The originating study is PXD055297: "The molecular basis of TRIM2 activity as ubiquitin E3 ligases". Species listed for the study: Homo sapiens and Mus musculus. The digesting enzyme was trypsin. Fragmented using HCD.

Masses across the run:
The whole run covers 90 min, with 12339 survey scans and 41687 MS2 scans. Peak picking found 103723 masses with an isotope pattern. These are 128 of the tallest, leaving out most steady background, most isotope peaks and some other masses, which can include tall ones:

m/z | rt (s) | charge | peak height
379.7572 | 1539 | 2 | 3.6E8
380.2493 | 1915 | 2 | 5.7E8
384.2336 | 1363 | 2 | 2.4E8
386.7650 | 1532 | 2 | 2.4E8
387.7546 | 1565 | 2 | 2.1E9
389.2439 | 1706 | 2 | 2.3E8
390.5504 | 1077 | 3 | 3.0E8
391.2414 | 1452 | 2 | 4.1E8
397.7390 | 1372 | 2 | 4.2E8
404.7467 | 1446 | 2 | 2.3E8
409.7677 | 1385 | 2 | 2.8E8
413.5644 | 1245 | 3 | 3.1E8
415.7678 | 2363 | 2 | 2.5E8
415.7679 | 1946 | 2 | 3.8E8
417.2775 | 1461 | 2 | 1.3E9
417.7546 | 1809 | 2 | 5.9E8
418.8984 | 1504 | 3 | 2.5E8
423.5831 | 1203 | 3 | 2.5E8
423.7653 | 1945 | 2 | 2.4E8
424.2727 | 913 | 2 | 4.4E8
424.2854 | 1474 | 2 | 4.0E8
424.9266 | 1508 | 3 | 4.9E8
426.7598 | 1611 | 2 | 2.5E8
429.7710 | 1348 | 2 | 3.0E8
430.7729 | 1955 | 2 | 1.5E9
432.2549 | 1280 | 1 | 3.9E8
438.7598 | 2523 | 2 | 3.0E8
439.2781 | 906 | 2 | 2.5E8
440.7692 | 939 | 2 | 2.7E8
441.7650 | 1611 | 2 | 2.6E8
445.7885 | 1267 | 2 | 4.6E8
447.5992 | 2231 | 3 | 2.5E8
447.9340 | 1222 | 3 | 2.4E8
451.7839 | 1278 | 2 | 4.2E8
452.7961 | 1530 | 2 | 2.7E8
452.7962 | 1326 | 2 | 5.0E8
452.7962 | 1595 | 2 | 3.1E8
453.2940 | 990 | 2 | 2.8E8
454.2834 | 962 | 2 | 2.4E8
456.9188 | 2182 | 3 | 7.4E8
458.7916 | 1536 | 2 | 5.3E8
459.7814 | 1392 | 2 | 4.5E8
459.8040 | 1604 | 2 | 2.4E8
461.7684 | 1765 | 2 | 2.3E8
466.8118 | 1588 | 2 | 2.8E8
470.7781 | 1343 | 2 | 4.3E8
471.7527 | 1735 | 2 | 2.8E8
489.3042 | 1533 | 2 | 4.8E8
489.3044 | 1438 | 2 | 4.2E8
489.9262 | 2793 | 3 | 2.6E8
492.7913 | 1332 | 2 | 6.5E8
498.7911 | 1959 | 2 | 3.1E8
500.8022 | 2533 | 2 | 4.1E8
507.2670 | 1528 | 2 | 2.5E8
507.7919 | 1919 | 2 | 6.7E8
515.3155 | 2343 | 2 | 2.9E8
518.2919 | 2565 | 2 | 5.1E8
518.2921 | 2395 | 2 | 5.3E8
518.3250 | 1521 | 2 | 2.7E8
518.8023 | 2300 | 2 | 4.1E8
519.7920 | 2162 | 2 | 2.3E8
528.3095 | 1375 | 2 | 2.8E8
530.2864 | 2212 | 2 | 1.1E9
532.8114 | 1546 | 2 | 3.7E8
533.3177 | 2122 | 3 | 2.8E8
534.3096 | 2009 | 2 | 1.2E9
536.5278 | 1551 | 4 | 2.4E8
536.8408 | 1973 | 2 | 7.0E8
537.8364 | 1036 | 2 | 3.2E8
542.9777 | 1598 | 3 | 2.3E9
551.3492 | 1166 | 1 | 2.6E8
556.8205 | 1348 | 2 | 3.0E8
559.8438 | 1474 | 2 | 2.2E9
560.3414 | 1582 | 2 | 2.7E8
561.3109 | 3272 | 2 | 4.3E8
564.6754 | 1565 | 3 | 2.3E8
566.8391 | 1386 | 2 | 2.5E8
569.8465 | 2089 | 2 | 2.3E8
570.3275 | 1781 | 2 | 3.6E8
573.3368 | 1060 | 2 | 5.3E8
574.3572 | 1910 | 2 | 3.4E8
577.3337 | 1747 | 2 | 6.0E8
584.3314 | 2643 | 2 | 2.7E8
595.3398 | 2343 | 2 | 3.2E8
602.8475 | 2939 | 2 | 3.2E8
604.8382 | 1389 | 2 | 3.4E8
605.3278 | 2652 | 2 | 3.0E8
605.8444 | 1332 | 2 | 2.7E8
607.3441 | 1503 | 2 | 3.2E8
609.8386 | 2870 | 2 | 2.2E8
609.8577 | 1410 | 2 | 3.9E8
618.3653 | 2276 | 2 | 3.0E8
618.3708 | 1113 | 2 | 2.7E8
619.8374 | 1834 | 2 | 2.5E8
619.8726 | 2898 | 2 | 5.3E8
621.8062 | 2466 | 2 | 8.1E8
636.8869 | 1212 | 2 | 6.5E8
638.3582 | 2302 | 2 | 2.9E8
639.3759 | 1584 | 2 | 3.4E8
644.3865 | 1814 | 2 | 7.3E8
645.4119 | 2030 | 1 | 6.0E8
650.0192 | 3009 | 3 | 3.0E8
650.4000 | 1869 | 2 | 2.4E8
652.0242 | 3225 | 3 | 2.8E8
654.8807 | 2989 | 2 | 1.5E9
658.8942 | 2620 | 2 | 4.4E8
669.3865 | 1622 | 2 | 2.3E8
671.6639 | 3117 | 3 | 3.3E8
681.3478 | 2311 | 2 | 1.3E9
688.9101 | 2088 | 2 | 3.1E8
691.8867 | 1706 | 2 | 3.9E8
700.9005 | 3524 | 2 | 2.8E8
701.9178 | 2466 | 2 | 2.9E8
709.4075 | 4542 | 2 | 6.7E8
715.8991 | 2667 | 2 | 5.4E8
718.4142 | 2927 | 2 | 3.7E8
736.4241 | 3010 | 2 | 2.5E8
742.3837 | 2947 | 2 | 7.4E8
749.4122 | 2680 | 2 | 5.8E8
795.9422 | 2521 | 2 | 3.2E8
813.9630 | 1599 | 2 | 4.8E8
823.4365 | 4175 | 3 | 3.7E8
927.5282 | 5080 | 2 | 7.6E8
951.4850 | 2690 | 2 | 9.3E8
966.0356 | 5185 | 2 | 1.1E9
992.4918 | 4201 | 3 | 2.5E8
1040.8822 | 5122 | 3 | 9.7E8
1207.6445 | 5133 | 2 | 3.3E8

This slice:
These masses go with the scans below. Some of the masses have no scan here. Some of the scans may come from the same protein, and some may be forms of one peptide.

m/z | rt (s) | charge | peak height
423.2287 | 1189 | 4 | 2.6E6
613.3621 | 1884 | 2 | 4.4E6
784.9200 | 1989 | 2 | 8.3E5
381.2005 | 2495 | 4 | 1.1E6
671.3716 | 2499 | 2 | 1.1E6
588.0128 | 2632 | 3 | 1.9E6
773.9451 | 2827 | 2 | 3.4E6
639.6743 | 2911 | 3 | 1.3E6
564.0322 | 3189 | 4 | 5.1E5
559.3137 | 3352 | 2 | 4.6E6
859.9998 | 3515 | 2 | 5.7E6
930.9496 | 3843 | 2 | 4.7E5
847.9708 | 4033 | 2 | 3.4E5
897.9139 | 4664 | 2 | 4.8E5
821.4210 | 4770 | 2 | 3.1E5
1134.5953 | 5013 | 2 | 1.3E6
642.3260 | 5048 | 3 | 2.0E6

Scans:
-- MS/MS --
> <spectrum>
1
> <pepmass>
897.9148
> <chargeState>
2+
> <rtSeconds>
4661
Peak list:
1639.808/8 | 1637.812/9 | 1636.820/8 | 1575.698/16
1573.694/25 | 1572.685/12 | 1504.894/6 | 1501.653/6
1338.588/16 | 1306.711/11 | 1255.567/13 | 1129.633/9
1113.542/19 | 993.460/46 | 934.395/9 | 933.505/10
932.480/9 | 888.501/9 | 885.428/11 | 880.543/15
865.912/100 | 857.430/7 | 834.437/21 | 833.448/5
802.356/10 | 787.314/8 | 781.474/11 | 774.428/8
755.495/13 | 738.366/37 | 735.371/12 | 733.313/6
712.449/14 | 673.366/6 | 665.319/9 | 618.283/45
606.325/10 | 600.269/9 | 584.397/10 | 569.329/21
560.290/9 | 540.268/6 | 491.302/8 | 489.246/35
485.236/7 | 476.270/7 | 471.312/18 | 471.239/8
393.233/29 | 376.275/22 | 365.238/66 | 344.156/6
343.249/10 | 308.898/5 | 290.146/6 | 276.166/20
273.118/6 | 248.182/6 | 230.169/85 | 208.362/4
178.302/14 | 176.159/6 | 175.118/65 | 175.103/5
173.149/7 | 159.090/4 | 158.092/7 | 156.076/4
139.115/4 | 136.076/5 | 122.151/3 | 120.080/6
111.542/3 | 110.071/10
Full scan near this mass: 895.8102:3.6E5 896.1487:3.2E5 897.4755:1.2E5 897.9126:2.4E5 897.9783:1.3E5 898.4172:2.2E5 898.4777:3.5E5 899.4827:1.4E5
Best match: [TMT6plex]-YM[Oxidation]FDFLDEQADR (prob. 99%)
Peak labels: imm. F at 120.080 | imm. Y at 136.076 | y1-NH3 at 158.092 | y1 at 175.118 | cleaved tag at 230.169 | y2-NH3 at 273.118 | y2 at 290.146 | y3-NH3 at 344.156 | a1 at 365.238 | b1 at 393.233 | y4-H2O at 471.239 | b2-CH4SO at 476.270 | y4 at 489.246 | b2 at 540.268 | y5-H2O at 600.269 | y5 at 618.283 | y6 at 733.313 | b4-CH4SO at 738.366 | b4 at 802.356 | precursor-CH4SO^2+ at 865.912 | b5-CH4SO at 885.428 | y8 at 993.460 | b7-CH4SO at 1113.542 | y10 at 1255.567 | y11-CH4SO at 1338.588

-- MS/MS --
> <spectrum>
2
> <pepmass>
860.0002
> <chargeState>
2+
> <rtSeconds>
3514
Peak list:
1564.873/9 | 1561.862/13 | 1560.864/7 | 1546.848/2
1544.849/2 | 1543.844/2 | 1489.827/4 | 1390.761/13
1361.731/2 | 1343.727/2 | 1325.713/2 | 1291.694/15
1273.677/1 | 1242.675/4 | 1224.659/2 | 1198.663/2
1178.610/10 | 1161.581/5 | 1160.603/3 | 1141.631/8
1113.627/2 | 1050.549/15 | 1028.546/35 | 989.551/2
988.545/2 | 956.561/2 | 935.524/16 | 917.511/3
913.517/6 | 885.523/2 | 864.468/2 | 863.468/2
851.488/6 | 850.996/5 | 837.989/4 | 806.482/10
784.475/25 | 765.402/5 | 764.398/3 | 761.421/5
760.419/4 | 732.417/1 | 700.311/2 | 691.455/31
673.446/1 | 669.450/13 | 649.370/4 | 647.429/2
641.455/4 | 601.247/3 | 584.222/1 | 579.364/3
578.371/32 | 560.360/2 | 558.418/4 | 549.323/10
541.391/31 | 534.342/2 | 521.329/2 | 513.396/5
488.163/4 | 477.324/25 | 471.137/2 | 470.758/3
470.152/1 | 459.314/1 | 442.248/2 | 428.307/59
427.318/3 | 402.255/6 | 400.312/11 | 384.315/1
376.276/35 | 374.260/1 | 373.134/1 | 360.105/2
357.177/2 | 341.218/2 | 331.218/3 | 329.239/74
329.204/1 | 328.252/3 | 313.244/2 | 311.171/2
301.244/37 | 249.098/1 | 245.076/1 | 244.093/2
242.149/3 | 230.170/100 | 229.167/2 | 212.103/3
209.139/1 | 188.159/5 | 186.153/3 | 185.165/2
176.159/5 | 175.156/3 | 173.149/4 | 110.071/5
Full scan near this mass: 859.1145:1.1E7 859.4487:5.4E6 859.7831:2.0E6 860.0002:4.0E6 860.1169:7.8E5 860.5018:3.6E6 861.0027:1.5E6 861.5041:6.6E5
Best match: [TMT6plex]-VVLQDEDITTK[TMT6plex] (prob. 99%)
Peak labels: cleaved tag at 230.170 | int. LQ at 242.149 | int. QD at 244.093 | int. DE at 245.076 | a1 at 301.244 | b1 at 329.239 | int. VLQ at 341.218 | int. LQD at 357.177 | int. DED at 360.105 | int. QDE at 373.134 | y1 at 376.276 | a2 at 400.312 | b2 at 428.307 | y2-H2O at 459.314 | y2 at 477.324 | int. QDED at 488.163 | a3 at 513.396 | b3 at 541.391 | y3-H2O at 560.360 | y3 at 578.371 | a4 at 641.455 | b4 at 669.450 | y4-H2O at 673.446 | y4 at 691.455 | b5 at 784.475 | y5 at 806.482 | precursor-H2O^2+ at 850.996 | precursor-NH3^2+ at 851.488 | a6 at 885.523 | b6 at 913.517 | y6-H2O at 917.511 | y6 at 935.524 | b7 at 1028.546 | y7 at 1050.549 | b8 at 1141.631 | y8-H2O at 1160.603 | y8-NH3 at 1161.581 | y8 at 1178.610 | b9-H2O at 1224.659 | b9 at 1242.675 | y9-H2O at 1273.677 | y9 at 1291.694 | b10-H2O at 1325.713 | b10 at 1343.727 | y10 at 1390.761
Further peaks fit a co-eluting peptide: [TMT6plex]-TAFPNVQINTEEHVDASDK[TMT6plex]/3 at m/z 858.45, with b2 at 402.255 | b3 at 549.323 | y4 at 649.370 | b5 at 760.419 | y5 at 764.398 | y6 at 863.468

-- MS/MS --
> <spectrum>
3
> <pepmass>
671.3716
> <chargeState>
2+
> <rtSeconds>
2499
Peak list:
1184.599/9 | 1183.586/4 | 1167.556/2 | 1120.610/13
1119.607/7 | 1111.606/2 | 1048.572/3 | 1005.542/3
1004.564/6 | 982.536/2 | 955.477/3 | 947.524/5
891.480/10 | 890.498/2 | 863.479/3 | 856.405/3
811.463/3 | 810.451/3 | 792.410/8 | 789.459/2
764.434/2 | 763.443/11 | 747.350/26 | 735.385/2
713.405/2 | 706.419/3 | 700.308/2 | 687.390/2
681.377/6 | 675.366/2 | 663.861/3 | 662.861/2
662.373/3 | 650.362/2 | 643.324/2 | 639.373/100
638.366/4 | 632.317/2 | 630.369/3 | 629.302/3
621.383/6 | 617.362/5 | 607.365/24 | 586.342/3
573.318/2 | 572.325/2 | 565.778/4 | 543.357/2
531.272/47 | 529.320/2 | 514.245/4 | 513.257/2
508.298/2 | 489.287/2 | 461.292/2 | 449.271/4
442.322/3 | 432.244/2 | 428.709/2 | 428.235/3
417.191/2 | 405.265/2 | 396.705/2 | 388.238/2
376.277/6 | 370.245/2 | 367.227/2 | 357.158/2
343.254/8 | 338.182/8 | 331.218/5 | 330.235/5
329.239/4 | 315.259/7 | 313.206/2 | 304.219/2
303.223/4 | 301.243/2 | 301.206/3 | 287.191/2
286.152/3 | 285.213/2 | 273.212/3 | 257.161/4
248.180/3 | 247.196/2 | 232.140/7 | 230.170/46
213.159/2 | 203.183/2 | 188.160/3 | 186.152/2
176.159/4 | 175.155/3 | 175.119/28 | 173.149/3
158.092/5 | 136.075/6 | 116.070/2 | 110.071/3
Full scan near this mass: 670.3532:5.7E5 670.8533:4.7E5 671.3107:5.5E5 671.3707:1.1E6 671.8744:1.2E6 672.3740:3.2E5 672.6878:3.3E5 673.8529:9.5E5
Best match: [TMT6plex]-TGTM[Oxidation]YGVIVR (prob. 90%)
Peak labels: imm. Y at 136.075 | y1-NH3 at 158.092 | y1 at 175.119 | cleaved tag at 230.170 | y2-NH3 at 257.161 | a1 at 303.223 | b1 at 331.218 | y3-NH3 at 370.245 | b2 at 388.238 | a3 at 461.292 | b3 at 489.287 | y5 at 543.357 | b4-CH4SO at 572.325 | precursor-CH4SO^2+ at 639.373 | precursor-H2O^2+ at 662.373 | precursor-NH3^2+ at 662.861 | y6 at 706.419 | b5-CH4SO at 735.385 | y7-CH4SO at 789.459 | b6-CH4SO at 792.410 | b6 at 856.405 | b7-CH4SO at 891.480 | y9-CH4SO at 947.524 | b7 at 955.477 | b8-CH4SO at 1004.564

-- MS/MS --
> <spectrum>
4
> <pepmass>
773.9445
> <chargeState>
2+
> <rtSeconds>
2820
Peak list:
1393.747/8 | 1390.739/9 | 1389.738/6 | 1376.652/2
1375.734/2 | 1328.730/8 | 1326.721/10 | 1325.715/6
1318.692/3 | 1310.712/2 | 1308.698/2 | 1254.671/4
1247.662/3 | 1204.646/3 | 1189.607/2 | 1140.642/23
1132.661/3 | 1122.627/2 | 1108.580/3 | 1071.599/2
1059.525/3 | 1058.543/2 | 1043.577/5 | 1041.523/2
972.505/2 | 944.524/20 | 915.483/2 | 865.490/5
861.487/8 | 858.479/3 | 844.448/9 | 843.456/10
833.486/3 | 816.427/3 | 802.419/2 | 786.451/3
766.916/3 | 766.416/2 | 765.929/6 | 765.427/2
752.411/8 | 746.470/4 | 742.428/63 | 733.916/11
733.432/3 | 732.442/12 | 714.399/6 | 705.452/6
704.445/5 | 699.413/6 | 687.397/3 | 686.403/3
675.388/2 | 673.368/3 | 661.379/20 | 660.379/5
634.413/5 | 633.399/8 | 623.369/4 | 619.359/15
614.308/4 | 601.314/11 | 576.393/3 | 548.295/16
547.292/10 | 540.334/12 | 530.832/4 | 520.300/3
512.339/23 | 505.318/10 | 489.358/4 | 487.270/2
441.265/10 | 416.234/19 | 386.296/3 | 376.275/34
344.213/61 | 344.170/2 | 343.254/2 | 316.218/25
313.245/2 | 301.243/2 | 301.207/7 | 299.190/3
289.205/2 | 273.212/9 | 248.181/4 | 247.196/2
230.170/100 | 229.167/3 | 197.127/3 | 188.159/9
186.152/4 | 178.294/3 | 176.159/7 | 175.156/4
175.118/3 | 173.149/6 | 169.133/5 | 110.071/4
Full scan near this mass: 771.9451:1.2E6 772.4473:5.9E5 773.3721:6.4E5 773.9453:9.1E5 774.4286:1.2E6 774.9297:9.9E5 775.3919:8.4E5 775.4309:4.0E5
Best match: [TMT6plex]-ADANLEAGSLK[TMT6plex] (prob. 99%)
Peak labels: cleaved tag at 230.170 | a1 at 273.212 | b1 at 301.207 | y5-NH3^2+ at 344.213 | y1 at 376.275 | b2 at 416.234 | b3 at 487.270 | y2 at 489.358 | y3 at 576.393 | b4 at 601.314 | a5 at 686.403 | y5 at 704.445 | b5 at 714.399 | precursor-NH3^2+ at 765.427 | y6 at 833.486

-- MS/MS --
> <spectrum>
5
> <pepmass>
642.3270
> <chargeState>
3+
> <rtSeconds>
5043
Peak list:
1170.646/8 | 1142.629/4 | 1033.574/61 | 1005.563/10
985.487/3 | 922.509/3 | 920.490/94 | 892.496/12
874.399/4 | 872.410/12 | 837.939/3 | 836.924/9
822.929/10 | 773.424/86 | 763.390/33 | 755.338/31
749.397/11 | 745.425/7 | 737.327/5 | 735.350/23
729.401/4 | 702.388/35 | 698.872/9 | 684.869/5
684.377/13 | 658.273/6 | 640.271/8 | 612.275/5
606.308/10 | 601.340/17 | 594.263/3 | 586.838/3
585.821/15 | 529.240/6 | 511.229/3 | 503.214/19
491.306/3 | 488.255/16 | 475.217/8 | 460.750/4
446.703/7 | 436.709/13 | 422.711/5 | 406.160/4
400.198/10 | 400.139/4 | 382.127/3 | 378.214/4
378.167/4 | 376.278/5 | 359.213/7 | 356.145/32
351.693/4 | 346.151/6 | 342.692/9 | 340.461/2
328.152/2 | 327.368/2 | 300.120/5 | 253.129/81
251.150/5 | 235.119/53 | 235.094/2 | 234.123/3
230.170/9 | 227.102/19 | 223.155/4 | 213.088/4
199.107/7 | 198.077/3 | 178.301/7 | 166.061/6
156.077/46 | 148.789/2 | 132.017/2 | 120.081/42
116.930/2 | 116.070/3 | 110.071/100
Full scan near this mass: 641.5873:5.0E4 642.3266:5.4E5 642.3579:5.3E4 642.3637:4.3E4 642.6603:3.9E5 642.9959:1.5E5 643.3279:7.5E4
Best match: [TMT6plex]-EELTAFLHPEEFPH (prob. 99%)
Peak labels: imm. H at 110.071 | imm. F at 120.081 | y1 at 156.077 | int. PE-CO at 199.107 | int. LH-CO at 223.155 | int. PE at 227.102 | cleaved tag at 230.170 | y2-H2O at 235.119 | int. LH at 251.150 | y2 at 253.129 | int. PEE at 356.145 | b1 at 359.213 | y3 at 400.198 | int. EEF at 406.160 | y7^2+ at 446.703 | b2 at 488.255 | int. PEEF at 503.214 | y4-H2O at 511.229 | y4 at 529.240 | b8^2+ at 585.821 | b3 at 601.340 | y5-H2O at 640.271 | b4-H2O at 684.377 | b10^2+ at 698.872 | b4 at 702.388 | y6-H2O at 737.327 | a5 at 745.425 | y6 at 755.338 | b11^2+ at 763.390 | b5 at 773.424 | b12^2+ at 836.924 | a6 at 892.496 | b6 at 920.490 | b7 at 1033.574 | b8 at 1170.646

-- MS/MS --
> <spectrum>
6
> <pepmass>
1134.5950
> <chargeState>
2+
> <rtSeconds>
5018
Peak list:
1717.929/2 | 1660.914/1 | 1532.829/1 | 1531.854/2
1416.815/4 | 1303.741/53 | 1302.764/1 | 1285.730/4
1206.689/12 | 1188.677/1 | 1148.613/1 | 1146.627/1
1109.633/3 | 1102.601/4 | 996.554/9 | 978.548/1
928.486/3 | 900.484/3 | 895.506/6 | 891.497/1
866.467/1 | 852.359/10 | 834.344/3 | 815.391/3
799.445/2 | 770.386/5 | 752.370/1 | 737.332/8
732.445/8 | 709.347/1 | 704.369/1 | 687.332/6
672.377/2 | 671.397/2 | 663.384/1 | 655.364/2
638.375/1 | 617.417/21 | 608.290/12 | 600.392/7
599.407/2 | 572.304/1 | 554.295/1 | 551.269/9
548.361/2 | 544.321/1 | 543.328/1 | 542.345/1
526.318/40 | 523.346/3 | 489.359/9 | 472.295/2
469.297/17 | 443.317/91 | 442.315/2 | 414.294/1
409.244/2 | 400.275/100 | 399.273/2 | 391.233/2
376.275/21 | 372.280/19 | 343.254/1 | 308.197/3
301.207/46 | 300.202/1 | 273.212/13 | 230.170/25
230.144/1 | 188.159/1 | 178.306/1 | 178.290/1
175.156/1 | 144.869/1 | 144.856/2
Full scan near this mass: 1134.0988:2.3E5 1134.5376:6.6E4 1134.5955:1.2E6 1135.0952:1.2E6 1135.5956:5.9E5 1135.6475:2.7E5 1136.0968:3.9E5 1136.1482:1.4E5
Best match: [TMT6plex]-AVC[Trioxidation]GEDLPPLTYDQLK[TMT6plex] (prob. 90%)
Peak labels: cleaved tag at 230.170 | a1 at 273.212 | b1 at 301.207 | int. LPP at 308.197 | a2 at 372.280 | y1 at 376.275 | b2 at 400.275 | int. PPLT at 409.244 | y2 at 489.359 | b3 at 551.269 | int. PPLTY at 572.304 | y3-H2O at 599.407 | y3-NH3 at 600.392 | b4 at 608.290 | y3 at 617.417 | int. PPLTYD at 687.332 | y4 at 732.445 | b5 at 737.332 | b6-H2O at 834.344 | b6 at 852.359 | y5 at 895.506 | y6-H2O at 978.548 | y6 at 996.554 | y7 at 1109.633 | y8-H2O at 1188.677 | y8 at 1206.689 | y9-H2O at 1285.730 | y9 at 1303.741 | y10 at 1416.815 | y11 at 1531.854 | y13 at 1717.929

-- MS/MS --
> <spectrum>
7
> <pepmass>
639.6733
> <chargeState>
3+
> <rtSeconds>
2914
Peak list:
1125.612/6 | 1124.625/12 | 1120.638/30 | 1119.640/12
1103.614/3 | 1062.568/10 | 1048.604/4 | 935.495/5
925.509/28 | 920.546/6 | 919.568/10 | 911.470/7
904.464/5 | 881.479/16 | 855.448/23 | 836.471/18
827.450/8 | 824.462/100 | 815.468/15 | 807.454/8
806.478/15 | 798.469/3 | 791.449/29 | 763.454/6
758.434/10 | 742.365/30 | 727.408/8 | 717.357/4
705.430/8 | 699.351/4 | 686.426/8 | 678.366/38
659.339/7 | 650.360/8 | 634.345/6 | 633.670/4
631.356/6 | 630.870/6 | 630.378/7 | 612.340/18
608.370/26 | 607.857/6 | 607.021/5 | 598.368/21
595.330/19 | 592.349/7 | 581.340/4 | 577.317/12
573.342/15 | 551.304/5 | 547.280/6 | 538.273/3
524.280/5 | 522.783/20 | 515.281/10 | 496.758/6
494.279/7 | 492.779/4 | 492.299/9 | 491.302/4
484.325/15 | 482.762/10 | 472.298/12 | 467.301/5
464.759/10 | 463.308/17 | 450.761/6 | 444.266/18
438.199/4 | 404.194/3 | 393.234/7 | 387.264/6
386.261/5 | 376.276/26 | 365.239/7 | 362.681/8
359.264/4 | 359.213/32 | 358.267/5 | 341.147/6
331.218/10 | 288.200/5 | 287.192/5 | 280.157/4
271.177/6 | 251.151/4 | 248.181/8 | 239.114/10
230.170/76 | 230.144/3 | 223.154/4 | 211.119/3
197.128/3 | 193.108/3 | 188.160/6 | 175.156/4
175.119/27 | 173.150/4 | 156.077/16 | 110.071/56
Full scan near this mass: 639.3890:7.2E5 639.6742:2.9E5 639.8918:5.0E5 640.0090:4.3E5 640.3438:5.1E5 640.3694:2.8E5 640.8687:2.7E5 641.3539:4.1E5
Best match: [TMT6plex]-YTTM[Oxidation]IHTPENPVIR (prob. 99%)
Peak labels: imm. H at 110.071 | y1 at 175.119 | cleaved tag at 230.170 | y2-NH3 at 271.177 | y2 at 288.200 | int. PEN at 341.147 | a1 at 365.239 | b1 at 393.234 | int. PENP at 438.199 | y4-NH3 at 467.301 | y4 at 484.325 | b2 at 494.279 | b6^2+ at 496.758 | y9-H2O^2+ at 522.783 | b7-H2O^2+ at 538.273 | b7^2+ at 547.280 | b3-H2O at 577.317 | y5-NH3 at 581.340 | b3 at 595.330 | y5 at 598.368 | precursor-H2O^3+ at 633.670 | b4-CH4SO at 678.366 | b10^2+ at 717.357 | y6 at 727.408 | b4 at 742.365 | b5-CH4SO at 791.449 | y7 at 824.462 | a5 at 827.450 | b5 at 855.448 | y8 at 925.509 | y9 at 1062.568

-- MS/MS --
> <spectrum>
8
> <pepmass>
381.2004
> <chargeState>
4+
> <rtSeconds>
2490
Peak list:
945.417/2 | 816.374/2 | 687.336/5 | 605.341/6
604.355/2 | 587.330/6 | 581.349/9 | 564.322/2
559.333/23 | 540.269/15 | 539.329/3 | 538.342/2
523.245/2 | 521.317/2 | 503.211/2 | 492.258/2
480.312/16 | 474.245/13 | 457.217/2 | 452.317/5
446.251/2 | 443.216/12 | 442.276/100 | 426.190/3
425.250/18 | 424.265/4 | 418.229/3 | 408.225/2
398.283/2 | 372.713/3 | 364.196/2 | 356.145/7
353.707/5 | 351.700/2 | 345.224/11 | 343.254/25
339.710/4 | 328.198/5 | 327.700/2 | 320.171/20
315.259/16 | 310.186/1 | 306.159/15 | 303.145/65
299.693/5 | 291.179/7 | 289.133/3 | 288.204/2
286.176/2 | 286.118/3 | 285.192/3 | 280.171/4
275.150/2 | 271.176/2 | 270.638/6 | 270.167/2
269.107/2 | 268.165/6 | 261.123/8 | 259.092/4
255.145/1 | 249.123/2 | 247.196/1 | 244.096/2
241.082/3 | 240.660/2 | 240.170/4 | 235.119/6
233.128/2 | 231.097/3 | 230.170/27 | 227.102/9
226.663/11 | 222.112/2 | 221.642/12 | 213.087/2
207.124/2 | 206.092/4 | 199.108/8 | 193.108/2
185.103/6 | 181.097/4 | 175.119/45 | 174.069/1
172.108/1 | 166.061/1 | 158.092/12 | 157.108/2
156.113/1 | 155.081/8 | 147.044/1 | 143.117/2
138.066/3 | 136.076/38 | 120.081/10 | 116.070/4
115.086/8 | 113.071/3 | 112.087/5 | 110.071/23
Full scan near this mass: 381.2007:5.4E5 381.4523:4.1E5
Best match: [TMT6plex]-LHPEEFPHMR (prob. 99%)
Peak labels: imm. H at 110.071 | imm. R-NH3 at 112.087 | imm. F at 120.081 | y1-H2O at 157.108 | y1-NH3 at 158.092 | y1 at 175.119 | y3^2+ at 222.112 | cleaved tag at 230.170 | b2^2+ at 240.660 | y4^2+ at 270.638 | y2-NH3 at 289.133 | y2 at 306.159 | a1 at 315.259 | b1 at 343.254 | b4^2+ at 353.707 | int. PEE at 356.145 | b5^2+ at 418.229 | y3-NH3 at 426.190 | y3 at 443.216 | a2 at 452.317 | b2 at 480.312 | int. PEEF at 503.211 | y4-NH3 at 523.245 | y4 at 540.269 | y5 at 687.336 | y6 at 816.374 | y7 at 945.417

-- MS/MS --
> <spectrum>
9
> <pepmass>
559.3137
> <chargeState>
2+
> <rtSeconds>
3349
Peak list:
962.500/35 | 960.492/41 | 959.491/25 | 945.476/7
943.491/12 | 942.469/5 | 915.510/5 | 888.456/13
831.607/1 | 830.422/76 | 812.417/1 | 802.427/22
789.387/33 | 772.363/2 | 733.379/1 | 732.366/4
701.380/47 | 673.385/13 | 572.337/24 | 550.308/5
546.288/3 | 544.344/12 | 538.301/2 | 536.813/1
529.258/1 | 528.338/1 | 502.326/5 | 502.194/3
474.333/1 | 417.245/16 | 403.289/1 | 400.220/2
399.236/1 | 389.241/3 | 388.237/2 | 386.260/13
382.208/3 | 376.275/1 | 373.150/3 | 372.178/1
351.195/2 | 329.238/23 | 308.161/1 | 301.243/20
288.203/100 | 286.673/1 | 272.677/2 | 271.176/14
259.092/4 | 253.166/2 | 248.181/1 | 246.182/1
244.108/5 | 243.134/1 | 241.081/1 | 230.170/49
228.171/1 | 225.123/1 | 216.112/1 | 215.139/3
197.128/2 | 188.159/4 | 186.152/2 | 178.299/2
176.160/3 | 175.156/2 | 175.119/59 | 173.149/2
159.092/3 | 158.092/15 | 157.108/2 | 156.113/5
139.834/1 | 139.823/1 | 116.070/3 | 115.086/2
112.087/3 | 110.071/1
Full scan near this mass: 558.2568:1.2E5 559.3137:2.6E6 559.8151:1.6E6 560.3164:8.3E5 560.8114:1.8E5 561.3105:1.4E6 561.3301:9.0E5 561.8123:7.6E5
Best match: [TMT6plex]-VGWEELR (prob. 99%)
Peak labels: imm. R-NH3 at 112.087 | y1-H2O at 157.108 | y1-NH3 at 158.092 | imm. W at 159.092 | y1 at 175.119 | int. EL-CO at 215.139 | int. GW-CO at 216.112 | int. EL-H2O at 225.123 | cleaved tag at 230.170 | int. EE-H2O at 241.081 | int. EL at 243.134 | int. GW at 244.108 | int. EE at 259.092 | y2-NH3 at 271.176 | y2 at 288.203 | a1 at 301.243 | b1 at 329.238 | int. EEL at 372.178 | int. GWE at 373.150 | b2 at 386.260 | y3-H2O at 399.236 | y3-NH3 at 400.220 | y3 at 417.245 | int. GWEE at 502.194 | y4-NH3 at 529.258 | a3 at 544.344 | y4 at 546.288 | precursor-H2O^2+ at 550.308 | b3 at 572.337 | a4 at 673.385 | b4 at 701.380 | y5 at 732.366 | y6-NH3 at 772.363 | y6 at 789.387 | a5 at 802.427 | b5-H2O at 812.417 | b5 at 830.422

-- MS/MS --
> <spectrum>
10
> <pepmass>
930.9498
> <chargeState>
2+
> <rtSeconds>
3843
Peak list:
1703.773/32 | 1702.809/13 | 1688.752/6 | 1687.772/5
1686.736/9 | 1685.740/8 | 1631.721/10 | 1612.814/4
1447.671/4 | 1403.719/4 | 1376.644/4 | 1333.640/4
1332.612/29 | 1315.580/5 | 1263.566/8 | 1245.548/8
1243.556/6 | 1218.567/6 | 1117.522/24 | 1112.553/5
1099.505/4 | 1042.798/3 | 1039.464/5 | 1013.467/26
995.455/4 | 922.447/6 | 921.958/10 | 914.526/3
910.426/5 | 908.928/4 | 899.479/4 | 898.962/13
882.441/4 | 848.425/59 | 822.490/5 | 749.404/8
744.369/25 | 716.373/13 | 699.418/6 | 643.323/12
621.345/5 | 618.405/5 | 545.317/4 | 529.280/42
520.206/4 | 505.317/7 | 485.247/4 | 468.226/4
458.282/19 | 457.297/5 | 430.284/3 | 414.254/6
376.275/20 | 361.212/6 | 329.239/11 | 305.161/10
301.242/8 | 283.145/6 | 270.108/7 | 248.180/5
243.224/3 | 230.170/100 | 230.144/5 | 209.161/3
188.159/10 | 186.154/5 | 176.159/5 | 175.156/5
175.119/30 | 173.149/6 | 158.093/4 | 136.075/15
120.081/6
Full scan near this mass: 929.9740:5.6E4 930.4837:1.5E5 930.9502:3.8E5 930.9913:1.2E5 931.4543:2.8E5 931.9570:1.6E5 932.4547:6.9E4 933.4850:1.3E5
Best match: [TMT6plex]-PSDNTPGDYSLYFR (prob. 99%)
Peak labels: imm. F at 120.081 | imm. Y at 136.075 | y1-NH3 at 158.093 | y1 at 175.119 | cleaved tag at 230.170 | int. PGD at 270.108 | y2-NH3 at 305.161 | b2 at 414.254 | y3-NH3 at 468.226 | y3 at 485.247 | b3 at 529.280 | b4 at 643.323 | a5 at 716.373 | b5 at 744.369 | y6 at 848.425 | precursor-NH3^2+ at 922.447 | b8-H2O at 995.455 | b8 at 1013.467 | y9-H2O at 1099.505 | y9 at 1117.522 | y10 at 1218.567 | b10-H2O at 1245.548 | b10 at 1263.566 | y11-NH3 at 1315.580 | y11 at 1332.612 | b11 at 1376.644

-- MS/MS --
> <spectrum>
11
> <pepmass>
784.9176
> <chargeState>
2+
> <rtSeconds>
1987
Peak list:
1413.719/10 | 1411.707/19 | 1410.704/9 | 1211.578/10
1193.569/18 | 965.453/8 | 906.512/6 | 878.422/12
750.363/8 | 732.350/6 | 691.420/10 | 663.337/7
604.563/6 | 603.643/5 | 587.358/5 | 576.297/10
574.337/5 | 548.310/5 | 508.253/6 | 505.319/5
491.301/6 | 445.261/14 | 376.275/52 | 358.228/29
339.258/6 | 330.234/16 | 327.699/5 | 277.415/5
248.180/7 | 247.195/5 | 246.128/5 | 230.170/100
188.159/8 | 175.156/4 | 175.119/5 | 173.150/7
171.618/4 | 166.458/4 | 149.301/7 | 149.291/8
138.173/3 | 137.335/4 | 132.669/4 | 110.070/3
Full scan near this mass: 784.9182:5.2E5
Best match: [TMT6plex]-QSMSSQSLDK[TMT6plex] (prob. 99%)
Peak labels: cleaved tag at 230.170 | a1 at 330.234 | b1 at 358.228 | y1 at 376.275 | b2 at 445.261 | y2 at 491.301 | a3 at 548.310 | b3 at 576.297 | y3-NH3 at 587.358 | b4 at 663.337 | y4 at 691.420 | b5-H2O at 732.350 | b5 at 750.363 | b6 at 878.422 | y6 at 906.512 | b7 at 965.453 | b9 at 1193.569

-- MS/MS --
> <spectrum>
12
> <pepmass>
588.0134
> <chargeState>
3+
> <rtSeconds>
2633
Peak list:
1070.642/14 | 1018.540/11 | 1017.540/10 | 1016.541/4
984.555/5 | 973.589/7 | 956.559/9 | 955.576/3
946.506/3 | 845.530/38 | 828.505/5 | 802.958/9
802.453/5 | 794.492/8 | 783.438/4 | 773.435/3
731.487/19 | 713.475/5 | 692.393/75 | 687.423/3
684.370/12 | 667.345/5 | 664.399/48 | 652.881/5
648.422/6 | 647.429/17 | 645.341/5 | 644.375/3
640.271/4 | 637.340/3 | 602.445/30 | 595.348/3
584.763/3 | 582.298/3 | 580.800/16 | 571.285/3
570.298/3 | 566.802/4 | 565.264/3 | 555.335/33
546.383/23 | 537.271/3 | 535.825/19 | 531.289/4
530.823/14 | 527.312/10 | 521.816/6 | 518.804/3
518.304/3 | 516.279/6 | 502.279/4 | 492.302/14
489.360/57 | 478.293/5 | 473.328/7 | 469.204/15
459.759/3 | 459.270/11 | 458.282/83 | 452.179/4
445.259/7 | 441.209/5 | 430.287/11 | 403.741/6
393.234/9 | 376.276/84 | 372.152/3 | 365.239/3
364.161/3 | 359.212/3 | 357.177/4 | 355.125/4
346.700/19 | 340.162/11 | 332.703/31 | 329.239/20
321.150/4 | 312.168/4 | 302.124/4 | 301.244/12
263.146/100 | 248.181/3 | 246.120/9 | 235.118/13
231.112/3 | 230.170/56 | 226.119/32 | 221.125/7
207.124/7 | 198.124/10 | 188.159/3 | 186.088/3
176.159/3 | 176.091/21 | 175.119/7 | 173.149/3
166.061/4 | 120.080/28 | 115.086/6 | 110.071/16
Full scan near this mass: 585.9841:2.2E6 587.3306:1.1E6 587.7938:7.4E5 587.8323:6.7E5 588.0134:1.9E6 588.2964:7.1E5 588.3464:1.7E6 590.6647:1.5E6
Best match: [TMT6plex]-VEPHPQNELLK[TMT6plex] (prob. 99%)
Peak labels: imm. H at 110.071 | int. PQ-CO at 198.124 | int. PH-CO at 207.124 | int. PQ at 226.119 | cleaved tag at 230.170 | int. PH at 235.118 | a1 at 301.244 | b1 at 329.239 | int. PQN at 340.162 | b4^2+ at 346.700 | int. NEL at 357.177 | int. EPH at 364.161 | int. QNE at 372.152 | y1 at 376.276 | a2 at 430.287 | b2 at 458.282 | int. PQNE at 469.204 | y6-H2O^2+ at 478.293 | y2 at 489.360 | b7^2+ at 516.279 | y7-NH3^2+ at 527.312 | y7^2+ at 535.825 | b3 at 555.335 | b8^2+ at 580.800 | y8-H2O^2+ at 595.348 | y3 at 602.445 | b9^2+ at 637.340 | y9^2+ at 652.881 | a4 at 664.399 | b4 at 692.393 | y4-H2O at 713.475 | y4 at 731.487 | y5-NH3 at 828.505 | y5 at 845.530 | y6-H2O at 955.576 | y6-NH3 at 956.559 | y6 at 973.589 | y7 at 1070.642

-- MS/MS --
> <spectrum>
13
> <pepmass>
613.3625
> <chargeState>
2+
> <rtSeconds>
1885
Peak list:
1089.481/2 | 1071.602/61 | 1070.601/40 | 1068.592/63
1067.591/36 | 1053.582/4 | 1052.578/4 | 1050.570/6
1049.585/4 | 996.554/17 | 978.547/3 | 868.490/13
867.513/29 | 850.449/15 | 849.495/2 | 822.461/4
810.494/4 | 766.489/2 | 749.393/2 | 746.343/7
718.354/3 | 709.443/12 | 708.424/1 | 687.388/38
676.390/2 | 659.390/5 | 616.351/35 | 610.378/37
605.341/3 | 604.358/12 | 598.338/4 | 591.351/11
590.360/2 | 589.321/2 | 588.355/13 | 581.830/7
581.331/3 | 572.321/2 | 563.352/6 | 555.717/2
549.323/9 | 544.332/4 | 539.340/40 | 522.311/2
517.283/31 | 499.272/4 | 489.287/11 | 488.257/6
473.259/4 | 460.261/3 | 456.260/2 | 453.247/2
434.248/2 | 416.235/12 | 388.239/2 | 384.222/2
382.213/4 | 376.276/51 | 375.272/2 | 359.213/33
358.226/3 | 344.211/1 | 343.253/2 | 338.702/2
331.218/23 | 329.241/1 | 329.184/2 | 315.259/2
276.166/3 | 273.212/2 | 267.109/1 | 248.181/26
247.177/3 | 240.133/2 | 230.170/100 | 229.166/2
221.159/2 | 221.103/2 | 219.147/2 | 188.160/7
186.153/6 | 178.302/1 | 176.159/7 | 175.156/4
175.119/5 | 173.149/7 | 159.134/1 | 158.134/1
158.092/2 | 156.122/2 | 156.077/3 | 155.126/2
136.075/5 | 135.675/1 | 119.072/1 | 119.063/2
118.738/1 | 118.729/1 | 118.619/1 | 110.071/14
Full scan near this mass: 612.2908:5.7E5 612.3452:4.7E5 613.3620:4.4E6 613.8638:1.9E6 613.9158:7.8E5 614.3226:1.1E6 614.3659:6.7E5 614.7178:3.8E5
Best match: [TMT6plex]-EGTVAYK[TMT6plex] (prob. 99%)
Peak labels: imm. Y at 136.075 | cleaved tag at 230.170 | int. GTVA at 329.184 | a1 at 331.218 | b1 at 359.213 | y1 at 376.276 | a2 at 388.239 | b2 at 416.235 | a3 at 489.287 | b3-H2O at 499.272 | b3 at 517.283 | y2-NH3 at 522.311 | y2 at 539.340 | a4 at 588.355 | b4-H2O at 598.338 | precursor-H2O^2+ at 604.358 | y3 at 610.378 | b4 at 616.351 | a5 at 659.390 | b5 at 687.388 | y4 at 709.443 | y5 at 810.494 | a6 at 822.461 | b6 at 850.449 | y6 at 867.513

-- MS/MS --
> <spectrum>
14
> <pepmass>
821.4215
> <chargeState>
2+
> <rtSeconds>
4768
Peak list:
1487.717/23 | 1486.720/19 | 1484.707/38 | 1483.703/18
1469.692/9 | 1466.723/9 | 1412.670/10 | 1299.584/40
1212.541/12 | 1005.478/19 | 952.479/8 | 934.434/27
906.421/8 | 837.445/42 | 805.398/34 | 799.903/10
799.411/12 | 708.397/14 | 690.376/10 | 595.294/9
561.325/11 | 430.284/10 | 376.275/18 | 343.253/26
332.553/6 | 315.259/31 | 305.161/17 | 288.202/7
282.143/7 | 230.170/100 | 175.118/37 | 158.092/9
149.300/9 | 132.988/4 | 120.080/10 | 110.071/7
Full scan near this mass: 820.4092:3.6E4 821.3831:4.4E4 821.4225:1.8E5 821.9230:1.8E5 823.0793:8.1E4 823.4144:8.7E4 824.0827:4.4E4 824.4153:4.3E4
Best match: [TMT6plex]-ISMEDEATTLFR (prob. 99%)
Peak labels: imm. F at 120.080 | y1-NH3 at 158.092 | y1 at 175.118 | cleaved tag at 230.170 | y2-NH3 at 305.161 | a1 at 315.259 | b1 at 343.253 | b2 at 430.284 | b3 at 561.325 | b4 at 690.376 | y6 at 708.397 | b5 at 805.398 | y7 at 837.445 | b6 at 934.434 | y8 at 952.479 | b7 at 1005.478 | y10 at 1212.541 | y11 at 1299.584

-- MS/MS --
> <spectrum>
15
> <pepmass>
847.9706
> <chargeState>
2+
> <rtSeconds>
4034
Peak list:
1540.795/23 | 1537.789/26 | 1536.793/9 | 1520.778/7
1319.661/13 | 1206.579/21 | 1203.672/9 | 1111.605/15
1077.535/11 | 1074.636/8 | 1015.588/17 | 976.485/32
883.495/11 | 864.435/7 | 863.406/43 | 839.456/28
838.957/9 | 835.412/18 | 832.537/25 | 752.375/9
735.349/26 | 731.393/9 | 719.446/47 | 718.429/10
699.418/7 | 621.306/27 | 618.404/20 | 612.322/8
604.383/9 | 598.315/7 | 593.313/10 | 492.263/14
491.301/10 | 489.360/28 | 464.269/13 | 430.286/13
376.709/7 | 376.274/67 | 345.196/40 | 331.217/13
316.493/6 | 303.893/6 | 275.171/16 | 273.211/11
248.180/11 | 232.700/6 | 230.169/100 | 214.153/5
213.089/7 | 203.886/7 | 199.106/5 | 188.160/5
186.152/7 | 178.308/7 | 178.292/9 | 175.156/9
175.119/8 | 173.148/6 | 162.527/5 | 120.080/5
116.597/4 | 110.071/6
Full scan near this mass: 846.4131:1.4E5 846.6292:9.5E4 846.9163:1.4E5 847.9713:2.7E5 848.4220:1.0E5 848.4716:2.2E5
Best match: [TMT6plex]-DFENQITELK[TMT6plex] (prob. 99%)
Peak labels: imm. F at 120.080 | cleaved tag at 230.169 | b1 at 345.196 | y1 at 376.274 | a2 at 464.269 | y2 at 489.360 | b2 at 492.263 | a3 at 593.313 | y3 at 618.404 | b3 at 621.306 | y4 at 719.446 | b4 at 735.349 | y5 at 832.537 | a5 at 835.412 | precursor-H2O^2+ at 838.957 | precursor-NH3^2+ at 839.456 | b5 at 863.406 | b6 at 976.485 | y7 at 1074.636 | b7 at 1077.535 | y8 at 1203.672 | b8 at 1206.579 | b9 at 1319.661

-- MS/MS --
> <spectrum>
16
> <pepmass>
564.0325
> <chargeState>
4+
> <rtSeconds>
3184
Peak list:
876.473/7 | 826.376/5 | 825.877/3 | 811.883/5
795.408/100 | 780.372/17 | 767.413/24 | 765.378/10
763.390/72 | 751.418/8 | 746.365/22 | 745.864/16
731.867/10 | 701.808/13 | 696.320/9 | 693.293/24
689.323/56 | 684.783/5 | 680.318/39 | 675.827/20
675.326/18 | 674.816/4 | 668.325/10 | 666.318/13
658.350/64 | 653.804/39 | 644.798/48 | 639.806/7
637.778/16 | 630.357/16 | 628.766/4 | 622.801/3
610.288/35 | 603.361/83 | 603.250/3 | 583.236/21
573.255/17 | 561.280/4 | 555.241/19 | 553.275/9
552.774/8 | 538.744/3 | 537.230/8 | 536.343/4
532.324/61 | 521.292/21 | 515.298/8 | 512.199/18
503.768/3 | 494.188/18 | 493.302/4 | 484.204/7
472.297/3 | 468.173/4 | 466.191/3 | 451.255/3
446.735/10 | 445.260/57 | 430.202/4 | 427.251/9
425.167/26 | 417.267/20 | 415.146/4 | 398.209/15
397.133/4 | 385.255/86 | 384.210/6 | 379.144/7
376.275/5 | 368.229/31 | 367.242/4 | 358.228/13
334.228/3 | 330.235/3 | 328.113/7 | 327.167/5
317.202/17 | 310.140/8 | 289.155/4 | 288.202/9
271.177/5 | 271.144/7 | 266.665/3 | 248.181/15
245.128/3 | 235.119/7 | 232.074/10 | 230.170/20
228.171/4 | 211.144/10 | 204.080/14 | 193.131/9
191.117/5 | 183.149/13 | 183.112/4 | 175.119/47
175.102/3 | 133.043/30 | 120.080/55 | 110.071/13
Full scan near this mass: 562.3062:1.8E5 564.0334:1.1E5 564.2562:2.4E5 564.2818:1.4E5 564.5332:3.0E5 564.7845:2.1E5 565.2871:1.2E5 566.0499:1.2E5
Best match: [TMT6plex]-QYHHPPDDSALC[Carbamidomethyl]AFPIR (prob. 99%)
Peak labels: imm. H at 110.071 | imm. F at 120.080 | imm. C(cam) at 133.043 | y1 at 175.119 | int. PI-CO at 183.149 | y3^2+ at 193.131 | int. C[Carbamidomethyl]A-CO at 204.080 | int. PI at 211.144 | cleaved tag at 230.170 | int. C[Carbamidomethyl]A at 232.074 | int. HP at 235.119 | int. FP at 245.128 | y4^2+ at 266.665 | y2-NH3 at 271.177 | y2 at 288.202 | int. PPD at 310.140 | int. PDD at 328.113 | a1 at 330.235 | b1 at 358.228 | y3-H2O at 367.242 | y3-NH3 at 368.229 | int. C[Carbamidomethyl]AF at 379.144 | y3 at 385.255 | b4^2+ at 398.209 | int. PDDS at 415.146 | int. PPDD at 425.167 | b5^2+ at 446.735 | int. PPDDS at 512.199 | y4-NH3 at 515.298 | b2 at 521.292 | y4 at 532.324 | b7^2+ at 552.774 | b7^2+ M+1 at 553.275 | int. PPDDSA at 583.236 | y5 at 603.361 | b8^2+ at 610.288 | a3 at 630.357 | b9-H2O^2+ at 644.798 | b9^2+ at 653.804 | b3 at 658.350 | b10-H2O^2+ at 680.318 | b10^2+ at 689.323 | b11^2+ at 745.864 | y6-NH3 at 746.365 | y6 at 763.390 | a4 at 767.413 | b4 at 795.408 | b12^2+ at 825.877 | b12^2+ M+1 at 826.376 | y7 at 876.473

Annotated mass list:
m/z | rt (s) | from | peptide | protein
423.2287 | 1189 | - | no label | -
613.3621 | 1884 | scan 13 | [TMT6plex]-EGTVAYK[TMT6plex] | Fbn1
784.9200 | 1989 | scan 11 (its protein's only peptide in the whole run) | [TMT6plex]-QSMSSQSLDK[TMT6plex] | Apba1 (rests on one peptide)
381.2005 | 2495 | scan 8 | [TMT6plex]-LHPEEFPHMR | Rcn3
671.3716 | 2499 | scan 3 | [TMT6plex]-TGTM[Oxidation]YGVIVR | Plxna2
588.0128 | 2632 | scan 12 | [TMT6plex]-VEPHPQNELLK[TMT6plex] | Cdk5rap2
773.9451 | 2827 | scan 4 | [TMT6plex]-ADANLEAGSLK[TMT6plex] | Fbn1
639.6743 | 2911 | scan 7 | [TMT6plex]-YTTM[Oxidation]IHTPENPVIR | Cyp51a1
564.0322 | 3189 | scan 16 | [TMT6plex]-QYHHPPDDSALC[Carbamidomethyl]AFPIR | Plxna2
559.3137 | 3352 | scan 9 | [TMT6plex]-VGWEELR | Rcn3
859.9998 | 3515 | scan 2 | [TMT6plex]-VVLQDEDITTK[TMT6plex] | Plxna2
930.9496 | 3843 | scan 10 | [TMT6plex]-PSDNTPGDYSLYFR | RASA1
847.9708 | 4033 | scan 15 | [TMT6plex]-DFENQITELK[TMT6plex] | Cdk5rap2
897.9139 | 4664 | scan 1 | [TMT6plex]-YM[Oxidation]FDFLDEQADR | Plxna2
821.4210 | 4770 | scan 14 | [TMT6plex]-ISMEDEATTLFR | RASA1
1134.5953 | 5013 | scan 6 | [TMT6plex]-AVC[Trioxidation]GEDLPPLTYDQLK[TMT6plex] | Cyp51a1
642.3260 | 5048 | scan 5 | [TMT6plex]-EELTAFLHPEEFPH | Rcn3

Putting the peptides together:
- Scans 1, 2, 3 and 16: 4 peptides of Plexin-A2 (Plxna2, P70207). These scans cover residues 165-174, 345-361, 1563-1573 and 1715-1726 of its 1894 residues.
- Scans 4 and 13: 2 peptides of Fibrillin-1 (Fbn1, Q61554). These scans cover residues 25-35 and 2383-2389 of its 2873 residues.
- Scans 5, 8 and 9: 3 peptides of Reticulocalbin-3 (Rcn3, Q8BH97). These scans cover residues 133-139 and 186-201 of its 328 residues.
- Scans 6 and 7: 2 peptides of Lanosterol 14-alpha demethylase (Cyp51a1, Q8K0C4). These scans cover residues 343-358 and 484-497 of its 503 residues.
- Scans 10 and 14: 2 peptides of Ras GTPase-activating protein 1 (RASA1, P20936, Homo sapiens). These scans cover residues 378-391 and 778-789 of its 1047 residues.
- Scans 12 and 15: 2 peptides of CDK5 regulatory subunit-associated protein 2 (Cdk5rap2, Q8K389). These scans cover residues 61-70 and 1329-1339 of its 1822 residues.